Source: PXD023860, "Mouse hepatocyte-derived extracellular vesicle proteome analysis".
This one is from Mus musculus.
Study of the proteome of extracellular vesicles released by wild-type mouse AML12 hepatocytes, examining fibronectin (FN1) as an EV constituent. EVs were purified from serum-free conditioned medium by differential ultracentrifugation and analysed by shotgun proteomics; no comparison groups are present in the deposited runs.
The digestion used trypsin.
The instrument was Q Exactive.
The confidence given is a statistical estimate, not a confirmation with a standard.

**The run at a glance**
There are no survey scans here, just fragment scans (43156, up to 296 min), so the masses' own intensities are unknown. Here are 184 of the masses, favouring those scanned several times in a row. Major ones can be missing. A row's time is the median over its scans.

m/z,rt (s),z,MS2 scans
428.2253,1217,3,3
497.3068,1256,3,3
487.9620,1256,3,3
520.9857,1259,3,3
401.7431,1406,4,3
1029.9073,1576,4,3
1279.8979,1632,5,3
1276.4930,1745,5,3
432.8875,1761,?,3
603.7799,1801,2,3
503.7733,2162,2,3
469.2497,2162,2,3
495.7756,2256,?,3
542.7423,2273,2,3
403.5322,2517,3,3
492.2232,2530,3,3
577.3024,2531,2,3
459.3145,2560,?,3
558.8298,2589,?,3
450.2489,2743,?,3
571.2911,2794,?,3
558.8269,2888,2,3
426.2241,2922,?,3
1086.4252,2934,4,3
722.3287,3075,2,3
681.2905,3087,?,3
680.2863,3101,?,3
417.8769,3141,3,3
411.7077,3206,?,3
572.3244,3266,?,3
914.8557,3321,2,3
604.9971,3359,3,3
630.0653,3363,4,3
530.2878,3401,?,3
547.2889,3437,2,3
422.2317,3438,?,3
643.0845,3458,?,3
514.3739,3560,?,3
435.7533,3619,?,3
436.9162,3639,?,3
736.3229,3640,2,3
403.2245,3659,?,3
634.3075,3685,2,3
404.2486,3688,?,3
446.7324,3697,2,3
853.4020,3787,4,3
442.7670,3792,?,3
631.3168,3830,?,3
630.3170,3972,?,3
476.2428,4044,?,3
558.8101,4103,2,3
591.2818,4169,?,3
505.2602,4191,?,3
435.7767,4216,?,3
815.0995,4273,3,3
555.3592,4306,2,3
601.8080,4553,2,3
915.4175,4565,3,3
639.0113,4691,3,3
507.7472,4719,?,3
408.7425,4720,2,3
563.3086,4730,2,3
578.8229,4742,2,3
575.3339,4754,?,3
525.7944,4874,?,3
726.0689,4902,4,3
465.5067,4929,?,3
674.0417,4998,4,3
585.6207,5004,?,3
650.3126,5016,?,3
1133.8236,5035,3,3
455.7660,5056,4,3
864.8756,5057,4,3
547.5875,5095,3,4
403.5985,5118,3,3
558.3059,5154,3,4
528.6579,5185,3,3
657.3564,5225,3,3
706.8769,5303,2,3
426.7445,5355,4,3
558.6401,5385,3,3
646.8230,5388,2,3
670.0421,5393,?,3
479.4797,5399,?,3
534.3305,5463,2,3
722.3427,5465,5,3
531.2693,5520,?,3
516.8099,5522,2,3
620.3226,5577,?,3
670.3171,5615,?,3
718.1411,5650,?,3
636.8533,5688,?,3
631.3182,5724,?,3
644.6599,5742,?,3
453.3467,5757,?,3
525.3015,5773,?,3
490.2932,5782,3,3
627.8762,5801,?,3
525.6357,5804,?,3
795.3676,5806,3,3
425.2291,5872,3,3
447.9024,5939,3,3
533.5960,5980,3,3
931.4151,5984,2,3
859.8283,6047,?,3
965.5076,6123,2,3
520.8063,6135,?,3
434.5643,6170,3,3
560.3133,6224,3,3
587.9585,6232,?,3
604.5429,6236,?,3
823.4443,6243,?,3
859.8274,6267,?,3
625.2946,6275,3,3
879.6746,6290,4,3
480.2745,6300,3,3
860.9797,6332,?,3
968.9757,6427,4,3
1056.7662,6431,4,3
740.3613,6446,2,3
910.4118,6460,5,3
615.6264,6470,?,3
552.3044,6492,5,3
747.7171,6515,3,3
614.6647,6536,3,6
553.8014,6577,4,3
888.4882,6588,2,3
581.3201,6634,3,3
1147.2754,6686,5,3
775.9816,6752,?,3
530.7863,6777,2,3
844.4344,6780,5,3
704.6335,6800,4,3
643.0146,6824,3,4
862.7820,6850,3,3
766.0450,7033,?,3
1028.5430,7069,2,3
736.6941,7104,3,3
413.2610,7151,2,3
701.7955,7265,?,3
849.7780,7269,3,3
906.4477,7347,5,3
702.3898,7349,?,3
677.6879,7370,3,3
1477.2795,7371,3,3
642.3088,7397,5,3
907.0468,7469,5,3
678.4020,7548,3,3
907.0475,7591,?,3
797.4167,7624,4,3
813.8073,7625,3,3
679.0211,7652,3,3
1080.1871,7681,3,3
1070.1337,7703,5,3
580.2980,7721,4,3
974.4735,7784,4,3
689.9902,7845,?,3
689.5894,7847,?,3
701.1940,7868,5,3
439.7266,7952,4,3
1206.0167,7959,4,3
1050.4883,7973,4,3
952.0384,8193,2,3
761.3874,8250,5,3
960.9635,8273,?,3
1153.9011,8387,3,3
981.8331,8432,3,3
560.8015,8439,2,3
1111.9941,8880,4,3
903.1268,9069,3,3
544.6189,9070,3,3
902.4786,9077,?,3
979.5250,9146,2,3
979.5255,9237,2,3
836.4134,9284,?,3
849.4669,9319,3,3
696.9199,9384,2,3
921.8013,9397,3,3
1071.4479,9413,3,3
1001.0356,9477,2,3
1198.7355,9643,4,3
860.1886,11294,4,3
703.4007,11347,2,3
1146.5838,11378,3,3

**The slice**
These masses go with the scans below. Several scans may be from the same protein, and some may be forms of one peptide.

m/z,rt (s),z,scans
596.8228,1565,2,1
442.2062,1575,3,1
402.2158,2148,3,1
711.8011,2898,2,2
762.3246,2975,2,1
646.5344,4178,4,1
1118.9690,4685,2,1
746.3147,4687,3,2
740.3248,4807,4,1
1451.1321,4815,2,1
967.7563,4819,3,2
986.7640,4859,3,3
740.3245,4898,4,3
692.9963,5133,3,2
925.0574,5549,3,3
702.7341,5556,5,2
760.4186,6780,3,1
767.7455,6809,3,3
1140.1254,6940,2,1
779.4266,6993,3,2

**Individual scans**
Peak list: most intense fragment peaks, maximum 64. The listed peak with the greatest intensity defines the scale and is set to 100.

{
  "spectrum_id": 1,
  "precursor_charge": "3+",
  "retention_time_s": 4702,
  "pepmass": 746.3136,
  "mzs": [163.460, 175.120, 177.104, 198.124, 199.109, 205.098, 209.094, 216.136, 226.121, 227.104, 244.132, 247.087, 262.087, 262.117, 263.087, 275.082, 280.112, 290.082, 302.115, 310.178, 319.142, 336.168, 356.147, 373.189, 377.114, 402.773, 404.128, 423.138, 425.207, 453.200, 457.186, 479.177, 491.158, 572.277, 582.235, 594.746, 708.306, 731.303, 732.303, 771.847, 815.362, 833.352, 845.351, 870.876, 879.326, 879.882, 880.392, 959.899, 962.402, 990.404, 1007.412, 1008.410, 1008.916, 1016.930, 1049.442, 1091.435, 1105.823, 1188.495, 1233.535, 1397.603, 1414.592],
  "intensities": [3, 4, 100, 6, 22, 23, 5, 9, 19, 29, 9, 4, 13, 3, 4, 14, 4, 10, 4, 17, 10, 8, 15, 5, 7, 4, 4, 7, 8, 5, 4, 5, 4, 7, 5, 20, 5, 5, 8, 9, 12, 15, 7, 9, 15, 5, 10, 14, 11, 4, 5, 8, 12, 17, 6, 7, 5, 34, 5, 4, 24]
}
Assignment: GFNC[Carbamidomethyl]ESKPEPEETC[Carbamidomethyl]FDKY
Confidence: near certain
Ion assignments: 177.104 [a2] | 198.124 [internal SK-H2O] | 199.109 [internal PE-CO] | 205.098 [b2] | 209.094 [internal PE-H2O] | 216.136 [internal SK] | 227.104 [internal PE] | 244.132 [internal DK] | 247.087 [internal NC[Carbamidomethyl]-CO] | 262.087 [internal TC[Carbamidomethyl]] | 275.082 [internal NC[Carbamidomethyl]] | 290.082 [internal C[Carbamidomethyl]E] | 302.115 [b3-NH3] | 310.178 [y2] | 319.142 [b3] | 356.147 [internal EPE] | 377.114 [internal C[Carbamidomethyl]ES] | 404.128 [internal NC[Carbamidomethyl]E] | 423.138 [internal C[Carbamidomethyl]FD] | 425.207 [y3] | 453.200 [internal PEPE] | 479.177 [b4] | 491.158 [internal NC[Carbamidomethyl]ES] | 572.277 [y4] | 594.746 [y9²⁺] | 732.303 [y5] | 771.847 [y12²⁺] | 815.362 [y13²⁺] | 833.352 [y6] | 870.876 [y14-H2O²⁺] | 879.882 [y14²⁺] | 880.392 [y14²⁺+i] | 959.899 [y15²⁺] | 962.402 [y7] | 1008.410 [y16-NH3²⁺] | 1008.916 [y16-NH3²⁺+i] | 1016.930 [y16²⁺] | 1049.442 [b9] | 1091.435 [y8] | 1188.495 [y9] | 1414.592 [y11]

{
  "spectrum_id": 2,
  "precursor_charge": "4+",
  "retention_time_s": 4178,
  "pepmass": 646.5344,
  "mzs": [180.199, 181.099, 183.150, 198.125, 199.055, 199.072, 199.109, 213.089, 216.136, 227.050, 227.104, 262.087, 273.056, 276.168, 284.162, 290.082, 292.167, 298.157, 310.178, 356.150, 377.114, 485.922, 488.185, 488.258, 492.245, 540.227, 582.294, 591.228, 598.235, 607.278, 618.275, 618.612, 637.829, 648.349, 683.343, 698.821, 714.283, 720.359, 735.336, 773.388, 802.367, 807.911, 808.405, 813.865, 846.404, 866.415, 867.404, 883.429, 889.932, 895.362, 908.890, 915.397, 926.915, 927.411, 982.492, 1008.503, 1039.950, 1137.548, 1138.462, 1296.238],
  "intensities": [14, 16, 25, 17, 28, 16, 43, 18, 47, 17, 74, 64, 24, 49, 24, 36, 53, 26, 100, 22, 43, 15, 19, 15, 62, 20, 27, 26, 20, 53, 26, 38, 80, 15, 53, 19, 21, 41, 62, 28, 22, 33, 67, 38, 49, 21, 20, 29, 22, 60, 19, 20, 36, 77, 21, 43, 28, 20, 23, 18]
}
Assignment: C[Carbamidomethyl]ESKPEPEETC[Carbamidomethyl]FDKYTGNTYK
Confidence: near certain
Ion assignments: 262.087 [a2] | 290.082 [b2] | 292.167 [y2-H2O] | 310.178 [y2] | 356.150 [internal EPE] | 377.114 [b3] | 488.185 [b4-NH3] | 582.294 [y5] | 618.275 [y15³⁺] | 618.612 [y15³⁺+i] | 683.343 [y6] | 698.821 [y11²⁺] | 714.283 [b6-NH3] | 813.865 [y13²⁺] | 846.404 [y7] | 926.915 [y15²⁺] | 927.411 [y15²⁺+i] | 1039.950 [y17²⁺]

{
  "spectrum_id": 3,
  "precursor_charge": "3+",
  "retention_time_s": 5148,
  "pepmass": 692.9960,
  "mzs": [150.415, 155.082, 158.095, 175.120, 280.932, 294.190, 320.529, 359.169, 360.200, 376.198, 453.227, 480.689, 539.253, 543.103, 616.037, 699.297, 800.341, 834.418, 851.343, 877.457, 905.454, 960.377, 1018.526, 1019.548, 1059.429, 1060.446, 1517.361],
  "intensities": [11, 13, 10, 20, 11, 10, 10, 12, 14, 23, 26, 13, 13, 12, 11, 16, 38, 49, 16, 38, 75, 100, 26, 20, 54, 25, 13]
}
Assignment: ERTYLGNALVC[Carbamidomethyl]TC[Carbamidomethyl]YGGSR
Confidence: near certain
Ion assignments: 158.095 [y1-NH3] | 175.120 [y1] | 359.169 [y4-NH3] | 376.198 [y4] | 453.227 [b8²⁺] | 480.689 [y8²⁺] | 539.253 [y5] | 699.297 [y6] | 800.341 [y7] | 834.418 [b7] | 877.457 [a8] | 905.454 [b8] | 960.377 [y8] | 1018.526 [b9] | 1059.429 [y9]

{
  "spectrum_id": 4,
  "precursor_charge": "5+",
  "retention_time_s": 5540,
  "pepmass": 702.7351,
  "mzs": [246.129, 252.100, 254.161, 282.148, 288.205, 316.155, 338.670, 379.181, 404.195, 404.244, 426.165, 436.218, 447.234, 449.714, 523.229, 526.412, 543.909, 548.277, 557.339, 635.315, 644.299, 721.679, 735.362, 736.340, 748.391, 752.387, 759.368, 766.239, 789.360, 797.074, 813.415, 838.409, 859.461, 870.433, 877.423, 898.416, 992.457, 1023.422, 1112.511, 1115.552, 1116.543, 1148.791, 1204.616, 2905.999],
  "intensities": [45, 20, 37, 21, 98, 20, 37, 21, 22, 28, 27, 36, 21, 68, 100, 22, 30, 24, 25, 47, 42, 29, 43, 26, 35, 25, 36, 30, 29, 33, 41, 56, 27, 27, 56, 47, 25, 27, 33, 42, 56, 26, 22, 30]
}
Assignment: RPHETGGYM[Oxidation]LEC[Carbamidomethyl]LC[Carbamidomethyl]LGN[Deamidated]GKGEWTC[Carbamidomethyl]KPIAEK picked at isotope +1
Confidence: very likely
Ion assignments: 254.161 [b2] | 449.714 [b8²⁺] | 523.229 [b9²⁺] | 557.339 [y5] | 644.299 [b11²⁺] | 735.362 [b7] | 752.387 [y13²⁺] | 838.409 [y15²⁺] | 898.416 [b8] | 1023.422 [b18-NH3²⁺] | 1115.552 [y9-NH3]

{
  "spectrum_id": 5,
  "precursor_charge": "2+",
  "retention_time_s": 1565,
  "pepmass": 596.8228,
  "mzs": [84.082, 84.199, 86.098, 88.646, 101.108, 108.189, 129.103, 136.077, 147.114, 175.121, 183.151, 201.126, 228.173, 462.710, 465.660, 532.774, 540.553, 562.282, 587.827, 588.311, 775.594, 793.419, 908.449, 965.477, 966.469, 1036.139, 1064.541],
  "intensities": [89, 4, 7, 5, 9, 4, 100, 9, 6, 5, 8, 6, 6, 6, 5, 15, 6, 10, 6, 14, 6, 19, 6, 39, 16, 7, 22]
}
Assignment: KVGDTYERPK
Confidence: near certain
Ion assignments: 84.082 [K-NH3 immonium] | 101.108 [a1] | 129.103 [y1-H2O] | 136.077 [Y immonium] | 147.114 [y1] | 228.173 [b2] | 532.774 [y9²⁺] | 588.311 [precursor-NH3²⁺] | 793.419 [y6] | 908.449 [y7] | 965.477 [y8] | 1064.541 [y9]

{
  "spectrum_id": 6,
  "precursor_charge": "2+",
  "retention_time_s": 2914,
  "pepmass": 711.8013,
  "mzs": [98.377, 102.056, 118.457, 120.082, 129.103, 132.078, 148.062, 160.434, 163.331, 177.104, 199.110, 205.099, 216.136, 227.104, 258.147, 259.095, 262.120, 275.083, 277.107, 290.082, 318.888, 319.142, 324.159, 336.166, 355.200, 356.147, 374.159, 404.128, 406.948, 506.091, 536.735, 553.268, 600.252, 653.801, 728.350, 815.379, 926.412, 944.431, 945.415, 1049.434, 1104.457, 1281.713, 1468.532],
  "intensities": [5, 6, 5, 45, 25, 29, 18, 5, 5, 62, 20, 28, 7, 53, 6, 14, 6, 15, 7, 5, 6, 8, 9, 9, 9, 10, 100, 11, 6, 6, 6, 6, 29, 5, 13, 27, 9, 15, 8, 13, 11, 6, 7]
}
Against scan 1, the neutral mass is about 814.33 Da lighter. The peaks in common include scan 1's b2, b3 and b9. Moved by the same mass: that scan's y8 to 277.107 (y2 here), y9 to 374.159 (y3 here), y11 to 600.252 (y5 here).
Assignment: GFNC[Carbamidomethyl]ESKPEPEE
Confidence: near certain
Ion assignments: 102.056 [E immonium] | 120.082 [F immonium] | 148.062 [y1] | 177.104 [a2] | 199.110 [internal PE-CO] | 205.099 [b2] | 216.136 [internal SK] | 227.104 [internal PE] | 259.095 [y2-H2O] | 262.120 [internal FN] | 275.083 [internal NC[Carbamidomethyl]] | 277.107 [y2] | 290.082 [internal C[Carbamidomethyl]E] | 319.142 [b3] | 324.159 [internal PEP] | 355.200 [internal KPE] | 356.147 [y3-H2O] | 374.159 [y3] | 404.128 [internal NC[Carbamidomethyl]E] | 600.252 [y5] | 728.350 [y6] | 815.379 [y7] | 926.412 [y8-H2O] | 944.431 [y8] | 1049.434 [b9] | 1104.457 [y9]

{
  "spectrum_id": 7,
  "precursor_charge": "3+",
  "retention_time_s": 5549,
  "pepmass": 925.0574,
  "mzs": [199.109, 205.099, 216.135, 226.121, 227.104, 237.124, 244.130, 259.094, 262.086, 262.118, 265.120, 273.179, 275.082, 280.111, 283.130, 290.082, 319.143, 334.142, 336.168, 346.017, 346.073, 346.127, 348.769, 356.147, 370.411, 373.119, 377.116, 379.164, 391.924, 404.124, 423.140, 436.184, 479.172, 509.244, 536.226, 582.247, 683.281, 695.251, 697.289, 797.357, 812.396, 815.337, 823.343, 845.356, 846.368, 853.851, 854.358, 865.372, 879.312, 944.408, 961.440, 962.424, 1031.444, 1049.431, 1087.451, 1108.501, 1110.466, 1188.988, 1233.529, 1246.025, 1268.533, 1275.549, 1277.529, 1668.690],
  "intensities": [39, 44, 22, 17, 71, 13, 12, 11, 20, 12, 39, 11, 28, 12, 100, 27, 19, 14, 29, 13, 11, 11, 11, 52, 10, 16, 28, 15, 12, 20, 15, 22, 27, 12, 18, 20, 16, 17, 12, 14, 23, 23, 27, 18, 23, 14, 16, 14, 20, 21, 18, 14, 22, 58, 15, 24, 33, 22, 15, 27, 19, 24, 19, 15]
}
Compared with scan 1, this peptide measures about 536.23 Da heavier. The peaks in common include that scan's b2, b3, b4 and b9. Moved by the same mass: scan 1's y3 to 961.440 (y8 here), y4 to 1108.501 (y9 here), y5 to 1268.533 (y10 here).
Assignment: GFNC[Carbamidomethyl]ESKPEPEETC[Carbamidomethyl]FDKYTGNTY
Confidence: near certain
Ion assignments: 205.099 [b2] | 265.120 [y2-H2O] | 283.130 [y2] | 319.143 [b3] | 356.147 [internal EPE] | 377.116 [internal C[Carbamidomethyl]ES] | 379.164 [y3-H2O] | 404.124 [internal NC[Carbamidomethyl]E] | 436.184 [y4-H2O] | 479.172 [b4] | 582.247 [internal PEPEE] | 695.251 [b6] | 823.343 [b7] | 853.851 [y14-H2O²⁺] | 854.358 [y14-NH3²⁺] | 944.408 [y8-NH3] | 961.440 [y8] | 1031.444 [b9-H2O] | 1049.431 [b9] | 1108.501 [y9] | 1188.988 [b20²⁺] | 1246.025 [b21²⁺] | 1268.533 [y10] | 1275.549 [b11]

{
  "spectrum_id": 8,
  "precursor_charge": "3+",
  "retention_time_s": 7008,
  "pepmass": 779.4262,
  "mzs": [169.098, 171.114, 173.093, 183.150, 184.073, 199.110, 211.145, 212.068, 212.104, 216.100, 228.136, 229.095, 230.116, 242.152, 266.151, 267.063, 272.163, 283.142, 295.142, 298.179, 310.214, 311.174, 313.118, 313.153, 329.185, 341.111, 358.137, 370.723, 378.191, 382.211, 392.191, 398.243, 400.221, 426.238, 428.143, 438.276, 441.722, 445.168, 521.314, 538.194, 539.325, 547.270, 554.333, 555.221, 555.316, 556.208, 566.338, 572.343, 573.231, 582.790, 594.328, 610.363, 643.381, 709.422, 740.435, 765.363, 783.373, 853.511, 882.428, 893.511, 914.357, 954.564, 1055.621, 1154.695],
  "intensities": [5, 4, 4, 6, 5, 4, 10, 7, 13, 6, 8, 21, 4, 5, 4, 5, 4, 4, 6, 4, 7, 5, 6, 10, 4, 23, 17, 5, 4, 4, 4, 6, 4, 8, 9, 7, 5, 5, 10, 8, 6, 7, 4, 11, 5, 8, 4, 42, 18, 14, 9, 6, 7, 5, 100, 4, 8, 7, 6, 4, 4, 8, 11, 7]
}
Assignment: [Carbamidomethyl]-NGESQPLVQTAVTTIPAPTNLK
Confidence: likely
Ion assignments: 169.098 [internal PA] | 171.114 [internal AV] | 173.093 [internal TA] | 183.150 [internal PL-CO] | 199.110 [internal PT] | 211.145 [internal PL] | 212.068 [b2-NH3] | 212.104 [internal QT-H2O] | 216.100 [internal SQ] | 228.136 [internal VQ] | 229.095 [b2] | 230.116 [internal QT] | 266.151 [internal PAP] | 272.163 [internal TAV] | 295.142 [internal SQP-H2O] | 310.214 [internal PLV] | 311.174 [internal VQT-H2O] | 313.153 [internal SQP] | 329.185 [internal VQT] | 341.111 [b3-NH3] | 358.137 [b3] | 370.723 [y7²⁺] | 400.221 [internal VQTA] | 426.238 [internal SQPL] | 428.143 [b4-NH3] | 438.276 [internal QPLV] | 445.168 [b4] | 539.325 [internal PLVQT] | 554.333 [y5-H2O] | 555.221 [b5-H2O] | 555.316 [y5-NH3] | 556.208 [b5-NH3] | 572.343 [y5] | 573.231 [b5] | 594.328 [internal PAPTNL] | 610.363 [internal PLVQTA] | 643.381 [y6] | 740.435 [y7] | 765.363 [b7-H2O] | 783.373 [b7] | 853.511 [y8] | 882.428 [b8] | 954.564 [y9] | 1055.621 [y10] | 1154.695 [y11]

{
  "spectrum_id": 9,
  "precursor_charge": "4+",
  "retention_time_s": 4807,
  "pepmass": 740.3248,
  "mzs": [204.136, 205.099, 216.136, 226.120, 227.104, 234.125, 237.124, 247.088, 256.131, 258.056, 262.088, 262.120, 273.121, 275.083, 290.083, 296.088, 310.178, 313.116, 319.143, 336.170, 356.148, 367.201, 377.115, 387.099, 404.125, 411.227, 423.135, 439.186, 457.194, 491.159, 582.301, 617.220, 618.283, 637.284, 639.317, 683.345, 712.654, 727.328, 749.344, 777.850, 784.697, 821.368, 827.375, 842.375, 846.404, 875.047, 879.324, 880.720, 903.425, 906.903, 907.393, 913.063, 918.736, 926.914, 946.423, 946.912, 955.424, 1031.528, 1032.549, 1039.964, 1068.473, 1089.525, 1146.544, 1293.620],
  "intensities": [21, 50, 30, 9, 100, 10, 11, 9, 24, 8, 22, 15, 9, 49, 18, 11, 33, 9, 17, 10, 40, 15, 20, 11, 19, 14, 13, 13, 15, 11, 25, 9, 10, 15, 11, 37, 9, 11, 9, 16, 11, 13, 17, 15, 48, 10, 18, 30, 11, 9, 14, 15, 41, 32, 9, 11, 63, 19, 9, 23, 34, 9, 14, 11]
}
Compared with scan 7, the neutral mass is about 185.12 Da heavier. The peaks in common include that scan's b2 and b3. Moved by the same mass: scan 7's y8 to 1146.544 (y9 here), y9 to 1293.620 (y10 here).
Assignment: GFNC[Carbamidomethyl]ESKPEPEETC[Carbamidomethyl]FDK[Carbamidomethyl]YTGNTYK
Confidence: likely
Ion assignments: 205.099 [b2] | 216.136 [internal SK] | 227.104 [internal PE] | 234.125 [internal FN-CO] | 247.088 [internal NC[Carbamidomethyl]-CO] | 262.088 [internal TC[Carbamidomethyl]] | 262.120 [internal FN] | 273.121 [internal TGN] | 275.083 [internal NC[Carbamidomethyl]] | 290.083 [internal C[Carbamidomethyl]E] | 310.178 [y2] | 319.143 [b3] | 356.148 [internal EPE] | 377.115 [internal C[Carbamidomethyl]ES] | 404.125 [internal NC[Carbamidomethyl]E] | 411.227 [y3] | 423.135 [internal C[Carbamidomethyl]FD] | 457.194 [internal PEET] | 491.159 [internal NC[Carbamidomethyl]ES] | 637.284 [y15³⁺] | 683.345 [y6] | 712.654 [y17³⁺] | 727.328 [y11²⁺] | 777.850 [y12²⁺] | 827.375 [y20³⁺] | 842.375 [y13²⁺] | 846.404 [y7] | 880.720 [y21³⁺] | 906.903 [y14²⁺] | 918.736 [y22³⁺] | 946.423 [y15-H2O²⁺] | 946.912 [y15-NH3²⁺] | 955.424 [y15²⁺] | 1031.528 [y8] | 1068.473 [y17²⁺] | 1146.544 [y9] | 1293.620 [y10]

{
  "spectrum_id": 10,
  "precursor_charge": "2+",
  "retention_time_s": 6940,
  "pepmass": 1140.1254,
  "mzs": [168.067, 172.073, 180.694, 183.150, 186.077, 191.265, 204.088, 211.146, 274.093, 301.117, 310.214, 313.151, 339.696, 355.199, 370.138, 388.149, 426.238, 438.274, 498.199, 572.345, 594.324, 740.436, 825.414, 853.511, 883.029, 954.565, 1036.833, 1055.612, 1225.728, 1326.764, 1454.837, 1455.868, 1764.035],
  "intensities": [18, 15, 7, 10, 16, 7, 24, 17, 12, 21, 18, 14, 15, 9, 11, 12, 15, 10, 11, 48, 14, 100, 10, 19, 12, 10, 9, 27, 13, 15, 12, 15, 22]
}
Assignment: NGESQPLVQTAVTTIPAPTNLK
Confidence: near certain
Ion assignments: 172.073 [b2] | 183.150 [internal PL-CO] | 211.146 [internal PL] | 301.117 [b3] | 310.214 [internal PLV] | 313.151 [internal SQP] | 370.138 [b4-H2O] | 388.149 [b4] | 426.238 [internal SQPL] | 438.274 [internal QPLV] | 498.199 [b5-H2O] | 572.345 [y5] | 740.436 [y7] | 825.414 [b8] | 853.511 [y8] | 954.565 [y9] | 1055.612 [y10] | 1225.728 [y12] | 1326.764 [y13] | 1454.837 [y14] | 1764.035 [y17]

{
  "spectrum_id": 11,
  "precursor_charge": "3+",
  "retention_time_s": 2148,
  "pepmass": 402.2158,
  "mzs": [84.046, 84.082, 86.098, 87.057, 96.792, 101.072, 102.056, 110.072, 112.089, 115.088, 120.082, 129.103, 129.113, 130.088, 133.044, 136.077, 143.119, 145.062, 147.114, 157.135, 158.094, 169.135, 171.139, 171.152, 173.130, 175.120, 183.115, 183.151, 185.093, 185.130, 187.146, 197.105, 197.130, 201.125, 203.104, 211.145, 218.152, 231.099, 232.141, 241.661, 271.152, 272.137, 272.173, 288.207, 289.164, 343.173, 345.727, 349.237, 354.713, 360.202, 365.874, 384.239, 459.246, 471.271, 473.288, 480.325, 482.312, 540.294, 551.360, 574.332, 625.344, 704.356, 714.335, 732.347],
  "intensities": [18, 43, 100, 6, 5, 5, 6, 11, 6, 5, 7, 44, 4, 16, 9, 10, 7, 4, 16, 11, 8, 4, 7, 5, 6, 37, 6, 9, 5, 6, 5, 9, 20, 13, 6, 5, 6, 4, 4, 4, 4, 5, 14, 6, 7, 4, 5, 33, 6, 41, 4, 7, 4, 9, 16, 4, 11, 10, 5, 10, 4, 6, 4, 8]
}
Assignment: [Carbamidomethyl]-GRISC[Carbamidomethyl]TIANR
Confidence: toss-up
Ion assignments: 86.098 [L/I immonium] | 87.057 [a1] | 112.089 [R-NH3 immonium] | 133.044 [C(cam) immonium] | 158.094 [y1-NH3] | 175.120 [y1] | 271.152 [b2] | 272.137 [y2-NH3] | 289.164 [y2] | 343.173 [y3-NH3] | 360.202 [y3] | 384.239 [b3] | 471.271 [b4] | 473.288 [y4] | 574.332 [y5] | 704.356 [a6] | 714.335 [b6-H2O] | 732.347 [b6]

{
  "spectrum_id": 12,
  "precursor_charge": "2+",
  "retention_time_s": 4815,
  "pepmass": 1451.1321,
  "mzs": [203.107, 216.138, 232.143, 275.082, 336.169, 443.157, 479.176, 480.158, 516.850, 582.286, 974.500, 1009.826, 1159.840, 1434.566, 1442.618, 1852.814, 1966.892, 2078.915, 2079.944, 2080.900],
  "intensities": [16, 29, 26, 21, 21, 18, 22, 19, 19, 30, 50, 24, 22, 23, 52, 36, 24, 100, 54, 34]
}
Relative to scan 1, this peptide measures about 664.33 Da heavier. Recurring here: that scan's b4. Moved by the same mass: that scan's y2 to 974.500 (y8 here), y9 to 1852.814 (y15 here), y11 to 2078.915 (y17 here).
Assignment: GFNC[Carbamidomethyl]ESKPEPEETC[Carbamidomethyl]FDKYTGNTYK
Confidence: toss-up
Ion assignments: 216.138 [internal SK] | 275.082 [internal NC[Carbamidomethyl]] | 479.176 [b4] | 582.286 [y5] | 974.500 [y8] | 1442.618 [precursor-NH3²⁺] | 1852.814 [y15] | 2078.915 [y17]

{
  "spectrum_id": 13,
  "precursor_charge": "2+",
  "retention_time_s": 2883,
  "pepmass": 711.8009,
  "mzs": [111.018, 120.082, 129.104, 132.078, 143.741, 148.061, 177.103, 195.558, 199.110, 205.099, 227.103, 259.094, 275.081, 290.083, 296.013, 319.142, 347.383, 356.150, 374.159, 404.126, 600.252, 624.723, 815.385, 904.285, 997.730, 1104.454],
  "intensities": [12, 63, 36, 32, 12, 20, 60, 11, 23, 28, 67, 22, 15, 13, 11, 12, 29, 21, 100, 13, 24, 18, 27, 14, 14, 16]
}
Same precursor as scan 6. Shared peaks include scan 6's b2, b3, y1, y3, y5, y7 and y9.
Assignment: GFNC[Carbamidomethyl]ESKPEPEE
Confidence: near certain
Ion assignments: 120.082 [F immonium] | 148.061 [y1] | 177.103 [a2] | 199.110 [internal PE-CO] | 205.099 [b2] | 227.103 [internal PE] | 259.094 [y2-H2O] | 275.081 [internal NC[Carbamidomethyl]] | 290.083 [internal C[Carbamidomethyl]E] | 319.142 [b3] | 356.150 [y3-H2O] | 374.159 [y3] | 404.126 [internal NC[Carbamidomethyl]E] | 600.252 [y5] | 815.385 [y7] | 1104.454 [y9]

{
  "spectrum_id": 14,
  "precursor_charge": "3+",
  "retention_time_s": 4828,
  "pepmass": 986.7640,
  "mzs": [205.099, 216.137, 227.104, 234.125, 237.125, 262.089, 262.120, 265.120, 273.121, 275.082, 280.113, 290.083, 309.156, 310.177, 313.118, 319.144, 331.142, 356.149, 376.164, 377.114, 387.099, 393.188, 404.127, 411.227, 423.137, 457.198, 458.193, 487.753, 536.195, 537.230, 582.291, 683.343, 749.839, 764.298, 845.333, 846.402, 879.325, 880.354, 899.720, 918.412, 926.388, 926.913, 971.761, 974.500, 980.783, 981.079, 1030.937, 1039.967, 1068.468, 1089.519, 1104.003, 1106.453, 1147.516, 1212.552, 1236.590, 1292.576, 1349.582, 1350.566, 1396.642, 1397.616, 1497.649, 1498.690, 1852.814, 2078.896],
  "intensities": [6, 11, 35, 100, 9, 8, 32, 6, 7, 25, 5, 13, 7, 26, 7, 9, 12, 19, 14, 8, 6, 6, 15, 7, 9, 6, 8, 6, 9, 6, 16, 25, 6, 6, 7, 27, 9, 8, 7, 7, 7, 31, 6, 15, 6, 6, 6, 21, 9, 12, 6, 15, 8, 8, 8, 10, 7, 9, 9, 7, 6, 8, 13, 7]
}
Relative to scan 2, this peptide measures about 375.16 Da heavier. Recurring here: that scan's y2, y5, y6, y7, y15²⁺ and y17²⁺.
Assignment: [Carbamidomethyl]-GFNC[Carbamidomethyl]ESKPEPEETC[Carbamidomethyl]FDKYTGNTYK
Confidence: likely
Ion assignments: 216.137 [internal SK] | 227.104 [internal PE] | 234.125 [a2] | 237.125 [internal YT-CO] | 262.089 [internal TC[Carbamidomethyl]] | 262.120 [b2] | 265.120 [internal YT] | 273.121 [internal TGN] | 275.082 [internal NC[Carbamidomethyl]] | 290.083 [internal C[Carbamidomethyl]E] | 310.177 [y2] | 356.149 [internal EPE] | 376.164 [b3] | 377.114 [internal C[Carbamidomethyl]ES] | 404.127 [internal NC[Carbamidomethyl]E] | 411.227 [y3] | 423.137 [internal C[Carbamidomethyl]FD] | 457.198 [internal PEET] | 487.753 [y8²⁺] | 536.195 [b4] | 582.291 [y5] | 683.343 [y6] | 764.298 [internal PEETC[Carbamidomethyl]F] | 846.402 [y7] | 880.354 [b7] | 899.720 [y22³⁺] | 926.913 [y15²⁺] | 974.500 [y8] | 981.079 [precursor-NH3³⁺] | 1030.937 [y17-H2O²⁺] | 1039.967 [y17²⁺] | 1089.519 [y9] | 1104.003 [y18²⁺] | 1106.453 [b9] | 1147.516 [y19²⁺] | 1236.590 [y10] | 1396.642 [y11] | 1497.649 [y12] | 1852.814 [y15] | 2078.896 [y17]

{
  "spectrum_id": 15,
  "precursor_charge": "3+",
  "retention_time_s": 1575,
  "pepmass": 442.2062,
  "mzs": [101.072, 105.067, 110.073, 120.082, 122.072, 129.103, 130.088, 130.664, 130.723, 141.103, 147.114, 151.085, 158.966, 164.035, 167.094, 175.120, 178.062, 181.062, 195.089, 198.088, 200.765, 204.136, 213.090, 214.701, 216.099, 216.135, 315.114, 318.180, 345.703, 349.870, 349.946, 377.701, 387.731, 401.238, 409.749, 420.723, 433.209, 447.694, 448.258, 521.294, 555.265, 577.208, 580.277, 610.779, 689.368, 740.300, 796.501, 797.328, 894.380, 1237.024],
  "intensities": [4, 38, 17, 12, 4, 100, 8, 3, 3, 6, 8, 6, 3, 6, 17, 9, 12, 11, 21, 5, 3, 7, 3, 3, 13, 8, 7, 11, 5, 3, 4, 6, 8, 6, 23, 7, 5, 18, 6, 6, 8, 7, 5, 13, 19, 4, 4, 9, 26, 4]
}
Assignment: SQSKPGC[Carbamidomethyl]FDNGK
Confidence: near certain
Ion assignments: 101.072 [Q immonium] | 120.082 [F immonium] | 129.103 [y1-H2O] | 130.088 [y1-NH3] | 147.114 [y1] | 198.088 [b2-H2O] | 204.136 [y2] | 216.099 [b2] | 315.114 [internal PGC[Carbamidomethyl]] | 318.180 [y3] | 433.209 [y4] | 447.694 [y8²⁺] | 555.265 [y10²⁺] | 577.208 [internal PGC[Carbamidomethyl]FD] | 580.277 [y5] | 610.779 [y11-NH3²⁺] | 740.300 [y6] | 797.328 [y7] | 894.380 [y8]

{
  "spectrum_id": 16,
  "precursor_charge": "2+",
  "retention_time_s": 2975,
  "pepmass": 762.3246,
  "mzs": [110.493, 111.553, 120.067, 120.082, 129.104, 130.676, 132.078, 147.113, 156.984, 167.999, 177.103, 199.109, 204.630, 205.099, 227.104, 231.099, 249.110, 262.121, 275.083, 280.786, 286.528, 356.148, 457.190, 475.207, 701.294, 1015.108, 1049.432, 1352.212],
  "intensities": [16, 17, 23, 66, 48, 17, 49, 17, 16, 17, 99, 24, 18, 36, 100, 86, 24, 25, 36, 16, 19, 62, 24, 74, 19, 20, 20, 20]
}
Compared with scan 6, the neutral mass is about 101.05 Da heavier. Recurring here: scan 6's b2 and b9. Moved by the same mass: scan 6's y1 to 249.110 (y2 here), y3 to 475.207 (y4 here).
Assignment: GFNC[Carbamidomethyl]ESKPEPEET
Confidence: very likely
Ion assignments: 120.067 [y1] | 120.082 [F immonium] | 177.103 [a2] | 199.109 [internal PE-CO] | 205.099 [b2] | 227.104 [internal PE] | 231.099 [y2-H2O] | 249.110 [y2] | 262.121 [internal FN] | 275.083 [internal NC[Carbamidomethyl]] | 356.148 [internal EPE] | 457.190 [y4-H2O] | 475.207 [y4] | 1049.432 [b9]

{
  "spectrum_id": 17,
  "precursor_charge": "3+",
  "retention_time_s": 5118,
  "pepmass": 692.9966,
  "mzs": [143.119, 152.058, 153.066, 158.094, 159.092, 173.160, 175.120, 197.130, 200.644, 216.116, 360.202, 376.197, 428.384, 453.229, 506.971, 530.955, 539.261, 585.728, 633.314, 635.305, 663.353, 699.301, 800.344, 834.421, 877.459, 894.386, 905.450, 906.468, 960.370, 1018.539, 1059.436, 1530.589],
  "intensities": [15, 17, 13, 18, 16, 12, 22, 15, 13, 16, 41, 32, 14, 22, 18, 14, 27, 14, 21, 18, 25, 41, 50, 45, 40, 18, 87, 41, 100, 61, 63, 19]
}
The same precursor as scan 3. The peaks in common include that scan's b9, y1, y4, y5, y6, y7, y8 and y9.
Assignment: ERTYLGNALVC[Carbamidomethyl]TC[Carbamidomethyl]YGGSR
Confidence: near certain
Ion assignments: 158.094 [y1-NH3] | 175.120 [y1] | 376.197 [y4] | 453.229 [b8²⁺] | 539.261 [y5] | 663.353 [b5] | 699.301 [y6] | 800.344 [y7] | 834.421 [b7] | 877.459 [a8] | 905.450 [b8] | 960.370 [y8] | 1018.539 [b9] | 1059.436 [y9]

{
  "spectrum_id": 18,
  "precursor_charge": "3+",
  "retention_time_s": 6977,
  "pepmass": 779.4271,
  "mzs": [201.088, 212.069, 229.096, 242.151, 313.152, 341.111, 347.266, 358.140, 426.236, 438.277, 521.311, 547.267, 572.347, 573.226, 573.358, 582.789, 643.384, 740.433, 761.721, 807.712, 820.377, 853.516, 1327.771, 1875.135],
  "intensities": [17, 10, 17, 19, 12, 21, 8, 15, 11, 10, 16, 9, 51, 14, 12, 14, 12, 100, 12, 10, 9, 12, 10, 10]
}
Assignment: [Carbamidomethyl]-NGESQPLVQTAVTTIPAPTNLK
Confidence: toss-up
Ion assignments: 212.069 [b2-NH3] | 229.096 [b2] | 313.152 [internal SQP] | 341.111 [b3-NH3] | 358.140 [b3] | 426.236 [internal SQPL] | 438.277 [internal QPLV] | 572.347 [y5] | 573.226 [b5] | 643.384 [y6] | 740.433 [y7] | 853.516 [y8]

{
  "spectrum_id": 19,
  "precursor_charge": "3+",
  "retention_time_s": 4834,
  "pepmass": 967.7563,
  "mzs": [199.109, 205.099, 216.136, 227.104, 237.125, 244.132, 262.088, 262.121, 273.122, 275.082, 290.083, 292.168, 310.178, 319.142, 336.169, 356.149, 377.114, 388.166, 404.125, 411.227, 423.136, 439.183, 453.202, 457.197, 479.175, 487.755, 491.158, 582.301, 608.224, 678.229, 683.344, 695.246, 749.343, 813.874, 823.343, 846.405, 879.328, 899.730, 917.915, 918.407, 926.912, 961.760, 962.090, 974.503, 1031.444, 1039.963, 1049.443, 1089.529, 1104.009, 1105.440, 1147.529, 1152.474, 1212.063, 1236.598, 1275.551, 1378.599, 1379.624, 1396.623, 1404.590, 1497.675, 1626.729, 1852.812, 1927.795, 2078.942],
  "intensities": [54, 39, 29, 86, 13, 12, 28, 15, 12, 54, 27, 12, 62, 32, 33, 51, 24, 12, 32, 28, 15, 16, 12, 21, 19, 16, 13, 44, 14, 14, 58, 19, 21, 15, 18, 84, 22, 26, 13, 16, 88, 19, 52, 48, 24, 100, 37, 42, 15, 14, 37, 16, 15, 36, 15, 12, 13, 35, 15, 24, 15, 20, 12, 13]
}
Against scan 7, this peptide measures about 128.10 Da heavier. Shared peaks include that scan's b2, b3, b4, b6, b7, b9 and b11. Moved by the same mass: that scan's y2 to 411.227 (y3 here), y8 to 1089.529 (y9 here), y9 to 1236.598 (y10 here), y10 to 1396.623 (y11 here).
Assignment: GFNC[Carbamidomethyl]ESKPEPEETC[Carbamidomethyl]FDKYTGNTYK
Confidence: near certain
Ion assignments: 199.109 [internal PE-CO] | 205.099 [b2] | 216.136 [internal SK] | 227.104 [internal PE] | 244.132 [internal DK] | 262.088 [internal TC[Carbamidomethyl]] | 262.121 [internal FN] | 273.122 [internal TGN] | 275.082 [internal NC[Carbamidomethyl]] | 290.083 [internal C[Carbamidomethyl]E] | 292.168 [y2-H2O] | 310.178 [y2] | 319.142 [b3] | 356.149 [internal EPE] | 377.114 [internal C[Carbamidomethyl]ES] | 404.125 [internal NC[Carbamidomethyl]E] | 411.227 [y3] | 423.136 [internal C[Carbamidomethyl]FD] | 453.202 [internal PEPE] | 457.197 [internal PEET] | 479.175 [b4] | 487.755 [y8²⁺] | 491.158 [internal NC[Carbamidomethyl]ES] | 608.224 [b5] | 678.229 [b6-NH3] | 683.344 [y6] | 695.246 [b6] | 749.343 [y12²⁺] | 813.874 [y13²⁺] | 823.343 [b7] | 846.405 [y7] | 899.730 [y22³⁺] | 917.915 [y15-H2O²⁺] | 918.407 [y15-NH3²⁺] | 926.912 [y15²⁺] | 961.760 [precursor-H2O³⁺] | 962.090 [precursor-NH3³⁺] | 974.503 [y8] | 1031.444 [b9-H2O] | 1039.963 [y17²⁺] | 1049.443 [b9] | 1089.529 [y9] | 1104.009 [y18²⁺] | 1147.529 [y19²⁺] | 1236.598 [y10] | 1275.551 [b11] | 1396.623 [y11] | 1404.590 [b12] | 1497.675 [y12] | 1626.729 [y13] | 1852.812 [y15]

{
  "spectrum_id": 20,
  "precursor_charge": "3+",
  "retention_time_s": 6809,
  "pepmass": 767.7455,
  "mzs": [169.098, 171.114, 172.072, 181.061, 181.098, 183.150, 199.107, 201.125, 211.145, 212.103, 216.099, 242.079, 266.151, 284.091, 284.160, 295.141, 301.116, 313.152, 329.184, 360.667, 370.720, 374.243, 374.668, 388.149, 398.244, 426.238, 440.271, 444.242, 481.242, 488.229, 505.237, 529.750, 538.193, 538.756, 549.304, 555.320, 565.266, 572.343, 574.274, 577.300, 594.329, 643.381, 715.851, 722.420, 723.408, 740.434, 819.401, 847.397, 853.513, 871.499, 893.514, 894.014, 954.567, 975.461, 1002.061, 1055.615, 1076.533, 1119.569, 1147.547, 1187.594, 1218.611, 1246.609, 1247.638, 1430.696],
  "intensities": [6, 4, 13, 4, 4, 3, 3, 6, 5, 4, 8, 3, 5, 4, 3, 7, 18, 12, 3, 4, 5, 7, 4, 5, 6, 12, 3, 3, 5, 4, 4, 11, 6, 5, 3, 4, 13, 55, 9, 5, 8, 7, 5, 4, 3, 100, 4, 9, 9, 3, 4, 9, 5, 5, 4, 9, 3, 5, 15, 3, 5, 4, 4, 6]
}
Assignment: unassigned

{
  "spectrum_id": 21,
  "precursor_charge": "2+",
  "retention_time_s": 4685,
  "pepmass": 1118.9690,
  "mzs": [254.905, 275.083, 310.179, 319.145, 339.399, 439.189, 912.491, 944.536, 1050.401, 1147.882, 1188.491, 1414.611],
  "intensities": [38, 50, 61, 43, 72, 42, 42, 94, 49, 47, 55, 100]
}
Same neutral mass as scan 1, at another charge and at about the same time. The peaks in common include that scan's b3, y2, y9 and y11.
Assignment: GFNC[Carbamidomethyl]ESKPEPEETC[Carbamidomethyl]FDKY
Confidence: toss-up
Ion assignments: 310.179 [y2] | 319.145 [b3] | 1188.491 [y9] | 1414.611 [y11]

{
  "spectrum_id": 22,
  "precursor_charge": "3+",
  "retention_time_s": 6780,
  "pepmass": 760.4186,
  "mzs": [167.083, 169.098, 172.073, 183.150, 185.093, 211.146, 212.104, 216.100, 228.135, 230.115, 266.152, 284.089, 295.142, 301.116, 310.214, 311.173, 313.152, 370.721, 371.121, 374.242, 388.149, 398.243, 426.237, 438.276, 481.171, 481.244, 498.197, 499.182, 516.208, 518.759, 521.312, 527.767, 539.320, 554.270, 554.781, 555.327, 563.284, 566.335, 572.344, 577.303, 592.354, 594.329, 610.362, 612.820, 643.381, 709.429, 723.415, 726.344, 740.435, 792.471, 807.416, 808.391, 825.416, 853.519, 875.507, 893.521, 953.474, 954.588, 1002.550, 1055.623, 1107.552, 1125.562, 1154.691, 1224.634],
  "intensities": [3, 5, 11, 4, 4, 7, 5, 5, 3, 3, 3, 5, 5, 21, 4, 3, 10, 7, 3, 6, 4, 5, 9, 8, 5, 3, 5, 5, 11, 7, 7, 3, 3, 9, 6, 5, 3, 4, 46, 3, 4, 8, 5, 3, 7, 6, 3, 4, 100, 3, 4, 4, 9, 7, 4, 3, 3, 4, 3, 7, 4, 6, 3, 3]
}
The same neutral mass as scan 10, in a different charge state, but 3 min earlier. The peaks in common include scan 10's b2, b3, b4, b8, y5, y7, y8 and y10.
Assignment: NGESQPLVQTAVTTIPAPTNLK
Confidence: near certain
Ion assignments: 169.098 [internal PA] | 172.073 [b2] | 183.150 [internal PL-CO] | 211.146 [internal PL] | 212.104 [internal QT-H2O] | 216.100 [internal SQ] | 228.135 [internal VQ] | 230.115 [internal QT] | 266.152 [internal PAP] | 284.089 [b3-NH3] | 295.142 [internal SQP-H2O] | 301.116 [b3] | 310.214 [internal PLV] | 313.152 [internal SQP] | 370.721 [y7²⁺] | 371.121 [b4-NH3] | 374.242 [y3] | 388.149 [b4] | 426.237 [internal SQPL] | 438.276 [internal QPLV] | 481.244 [internal PAPTN] | 498.197 [b5-H2O] | 499.182 [b5-NH3] | 516.208 [b5] | 539.320 [internal PLVQT] | 572.344 [y5] | 594.329 [internal PAPTNL] | 610.362 [internal PLVQTA] | 643.381 [y6] | 723.415 [y7-NH3] | 726.344 [b7] | 740.435 [y7] | 808.391 [b8-NH3] | 825.416 [b8] | 853.519 [y8] | 953.474 [b9] | 1055.623 [y10] | 1107.552 [b11-H2O] | 1125.562 [b11] | 1154.691 [y11] | 1224.634 [b12]

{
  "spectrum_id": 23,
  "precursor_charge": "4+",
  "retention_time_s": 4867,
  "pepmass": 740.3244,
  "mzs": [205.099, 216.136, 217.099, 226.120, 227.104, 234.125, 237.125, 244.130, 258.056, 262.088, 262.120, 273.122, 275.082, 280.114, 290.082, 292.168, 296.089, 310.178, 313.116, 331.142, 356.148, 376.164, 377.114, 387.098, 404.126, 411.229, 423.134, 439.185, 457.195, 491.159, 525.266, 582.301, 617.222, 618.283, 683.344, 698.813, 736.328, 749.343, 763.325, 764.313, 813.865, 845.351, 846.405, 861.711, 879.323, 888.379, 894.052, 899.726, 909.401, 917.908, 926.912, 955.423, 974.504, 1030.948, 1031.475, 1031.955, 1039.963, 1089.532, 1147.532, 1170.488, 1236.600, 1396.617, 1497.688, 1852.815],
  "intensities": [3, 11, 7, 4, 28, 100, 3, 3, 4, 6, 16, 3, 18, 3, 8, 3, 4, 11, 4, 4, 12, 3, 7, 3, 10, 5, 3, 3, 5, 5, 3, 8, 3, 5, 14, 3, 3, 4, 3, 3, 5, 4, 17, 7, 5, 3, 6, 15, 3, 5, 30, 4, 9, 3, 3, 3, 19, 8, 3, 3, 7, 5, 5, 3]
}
Relative to scan 19, this peptide measures about 57.02 Da heavier. The peaks in common include that scan's y12, y12²⁺, y13²⁺, y15, y15²⁺, y17²⁺, y19²⁺ and y22³⁺. Shifted by that mass: that scan's b2 to 262.120, b3 to 376.164.
Assignment: [Carbamidomethyl]-GFNC[Carbamidomethyl]ESKPEPEETC[Carbamidomethyl]FDKYTGNTYK
Confidence: likely
Ion assignments: 216.136 [internal SK] | 227.104 [internal PE] | 234.125 [a2] | 244.130 [internal DK] | 262.088 [internal TC[Carbamidomethyl]] | 262.120 [b2] | 273.122 [internal TGN] | 275.082 [internal NC[Carbamidomethyl]] | 290.082 [internal C[Carbamidomethyl]E] | 292.168 [y2-H2O] | 310.178 [y2] | 356.148 [internal EPE] | 376.164 [b3] | 377.114 [internal C[Carbamidomethyl]ES] | 404.126 [internal NC[Carbamidomethyl]E] | 411.229 [y3] | 423.134 [internal C[Carbamidomethyl]FD] | 457.195 [internal PEET] | 491.159 [internal NC[Carbamidomethyl]ES] | 525.266 [y4] | 582.301 [y5] | 618.283 [y15³⁺] | 683.344 [y6] | 698.813 [y11²⁺] | 749.343 [y12²⁺] | 813.865 [y13²⁺] | 846.405 [y7] | 861.711 [y21³⁺] | 899.726 [y22³⁺] | 917.908 [y15-H2O²⁺] | 926.912 [y15²⁺] | 974.504 [y8] | 1030.948 [y17-H2O²⁺] | 1039.963 [y17²⁺] | 1089.532 [y9] | 1147.532 [y19²⁺] | 1236.600 [y10] | 1396.617 [y11] | 1497.688 [y12] | 1852.815 [y15]

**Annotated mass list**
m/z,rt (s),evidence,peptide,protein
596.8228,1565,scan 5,KVGDTYERPK,Fn1
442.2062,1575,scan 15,SQSKPGC[Carbamidomethyl]FDNGK,Fn1
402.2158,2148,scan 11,[Carbamidomethyl]-GRISC[Carbamidomethyl]TIANR (only a guess),"Fn1, if the peptide is right"
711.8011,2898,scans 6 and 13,GFNC[Carbamidomethyl]ESKPEPEE,Fn1
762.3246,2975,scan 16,GFNC[Carbamidomethyl]ESKPEPEET,Fn1
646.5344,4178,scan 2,C[Carbamidomethyl]ESKPEPEETC[Carbamidomethyl]FDKYTGNTYK,Fn1
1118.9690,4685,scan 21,GFNC[Carbamidomethyl]ESKPEPEETC[Carbamidomethyl]FDKY (uncertain),"Fn1, if the peptide is right"
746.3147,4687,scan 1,GFNC[Carbamidomethyl]ESKPEPEETC[Carbamidomethyl]FDKY,Fn1
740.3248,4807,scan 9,GFNC[Carbamidomethyl]ESKPEPEETC[Carbamidomethyl]FDK[Carbamidomethyl]YTGNTYK (uncertain),"Fn1, if the peptide is right"
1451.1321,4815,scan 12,GFNC[Carbamidomethyl]ESKPEPEETC[Carbamidomethyl]FDKYTGNTYK (uncertain),"Fn1, if the peptide is right"
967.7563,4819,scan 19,GFNC[Carbamidomethyl]ESKPEPEETC[Carbamidomethyl]FDKYTGNTYK,Fn1
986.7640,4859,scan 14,[Carbamidomethyl]-GFNC[Carbamidomethyl]ESKPEPEETC[Carbamidomethyl]FDKYTGNTYK (uncertain),"Fn1, if the peptide is right"
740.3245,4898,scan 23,[Carbamidomethyl]-GFNC[Carbamidomethyl]ESKPEPEETC[Carbamidomethyl]FDKYTGNTYK (uncertain),"Fn1, if the peptide is right"
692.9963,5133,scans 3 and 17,ERTYLGNALVC[Carbamidomethyl]TC[Carbamidomethyl]YGGSR,Fn1
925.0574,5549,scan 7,GFNC[Carbamidomethyl]ESKPEPEETC[Carbamidomethyl]FDKYTGNTY,Fn1
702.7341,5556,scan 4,RPHETGGYM[Oxidation]LEC[Carbamidomethyl]LC[Carbamidomethyl]LGN[Deamidated]GKGEWTC[Carbamidomethyl]KPIAEK picked at isotope +1,Fn1
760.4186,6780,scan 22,NGESQPLVQTAVTTIPAPTNLK,a variant or close relative of Fn1
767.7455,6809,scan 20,not assigned,-
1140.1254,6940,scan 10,NGESQPLVQTAVTTIPAPTNLK,a variant or close relative of Fn1
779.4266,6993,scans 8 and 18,[Carbamidomethyl]-NGESQPLVQTAVTTIPAPTNLK (uncertain),"a variant or close relative of Fn1, if the peptide is right"

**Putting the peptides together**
- Scans 1, 2, 3, 4, 5, 6, 7, 10, 13, 15, 16, 17, 19 and 22: 11 peptides of Fibronectin (Fn1, P11276) or of its close relatives. Scans 8, 9, 11, 12, 14, 18, 21 and 23 may belong here too.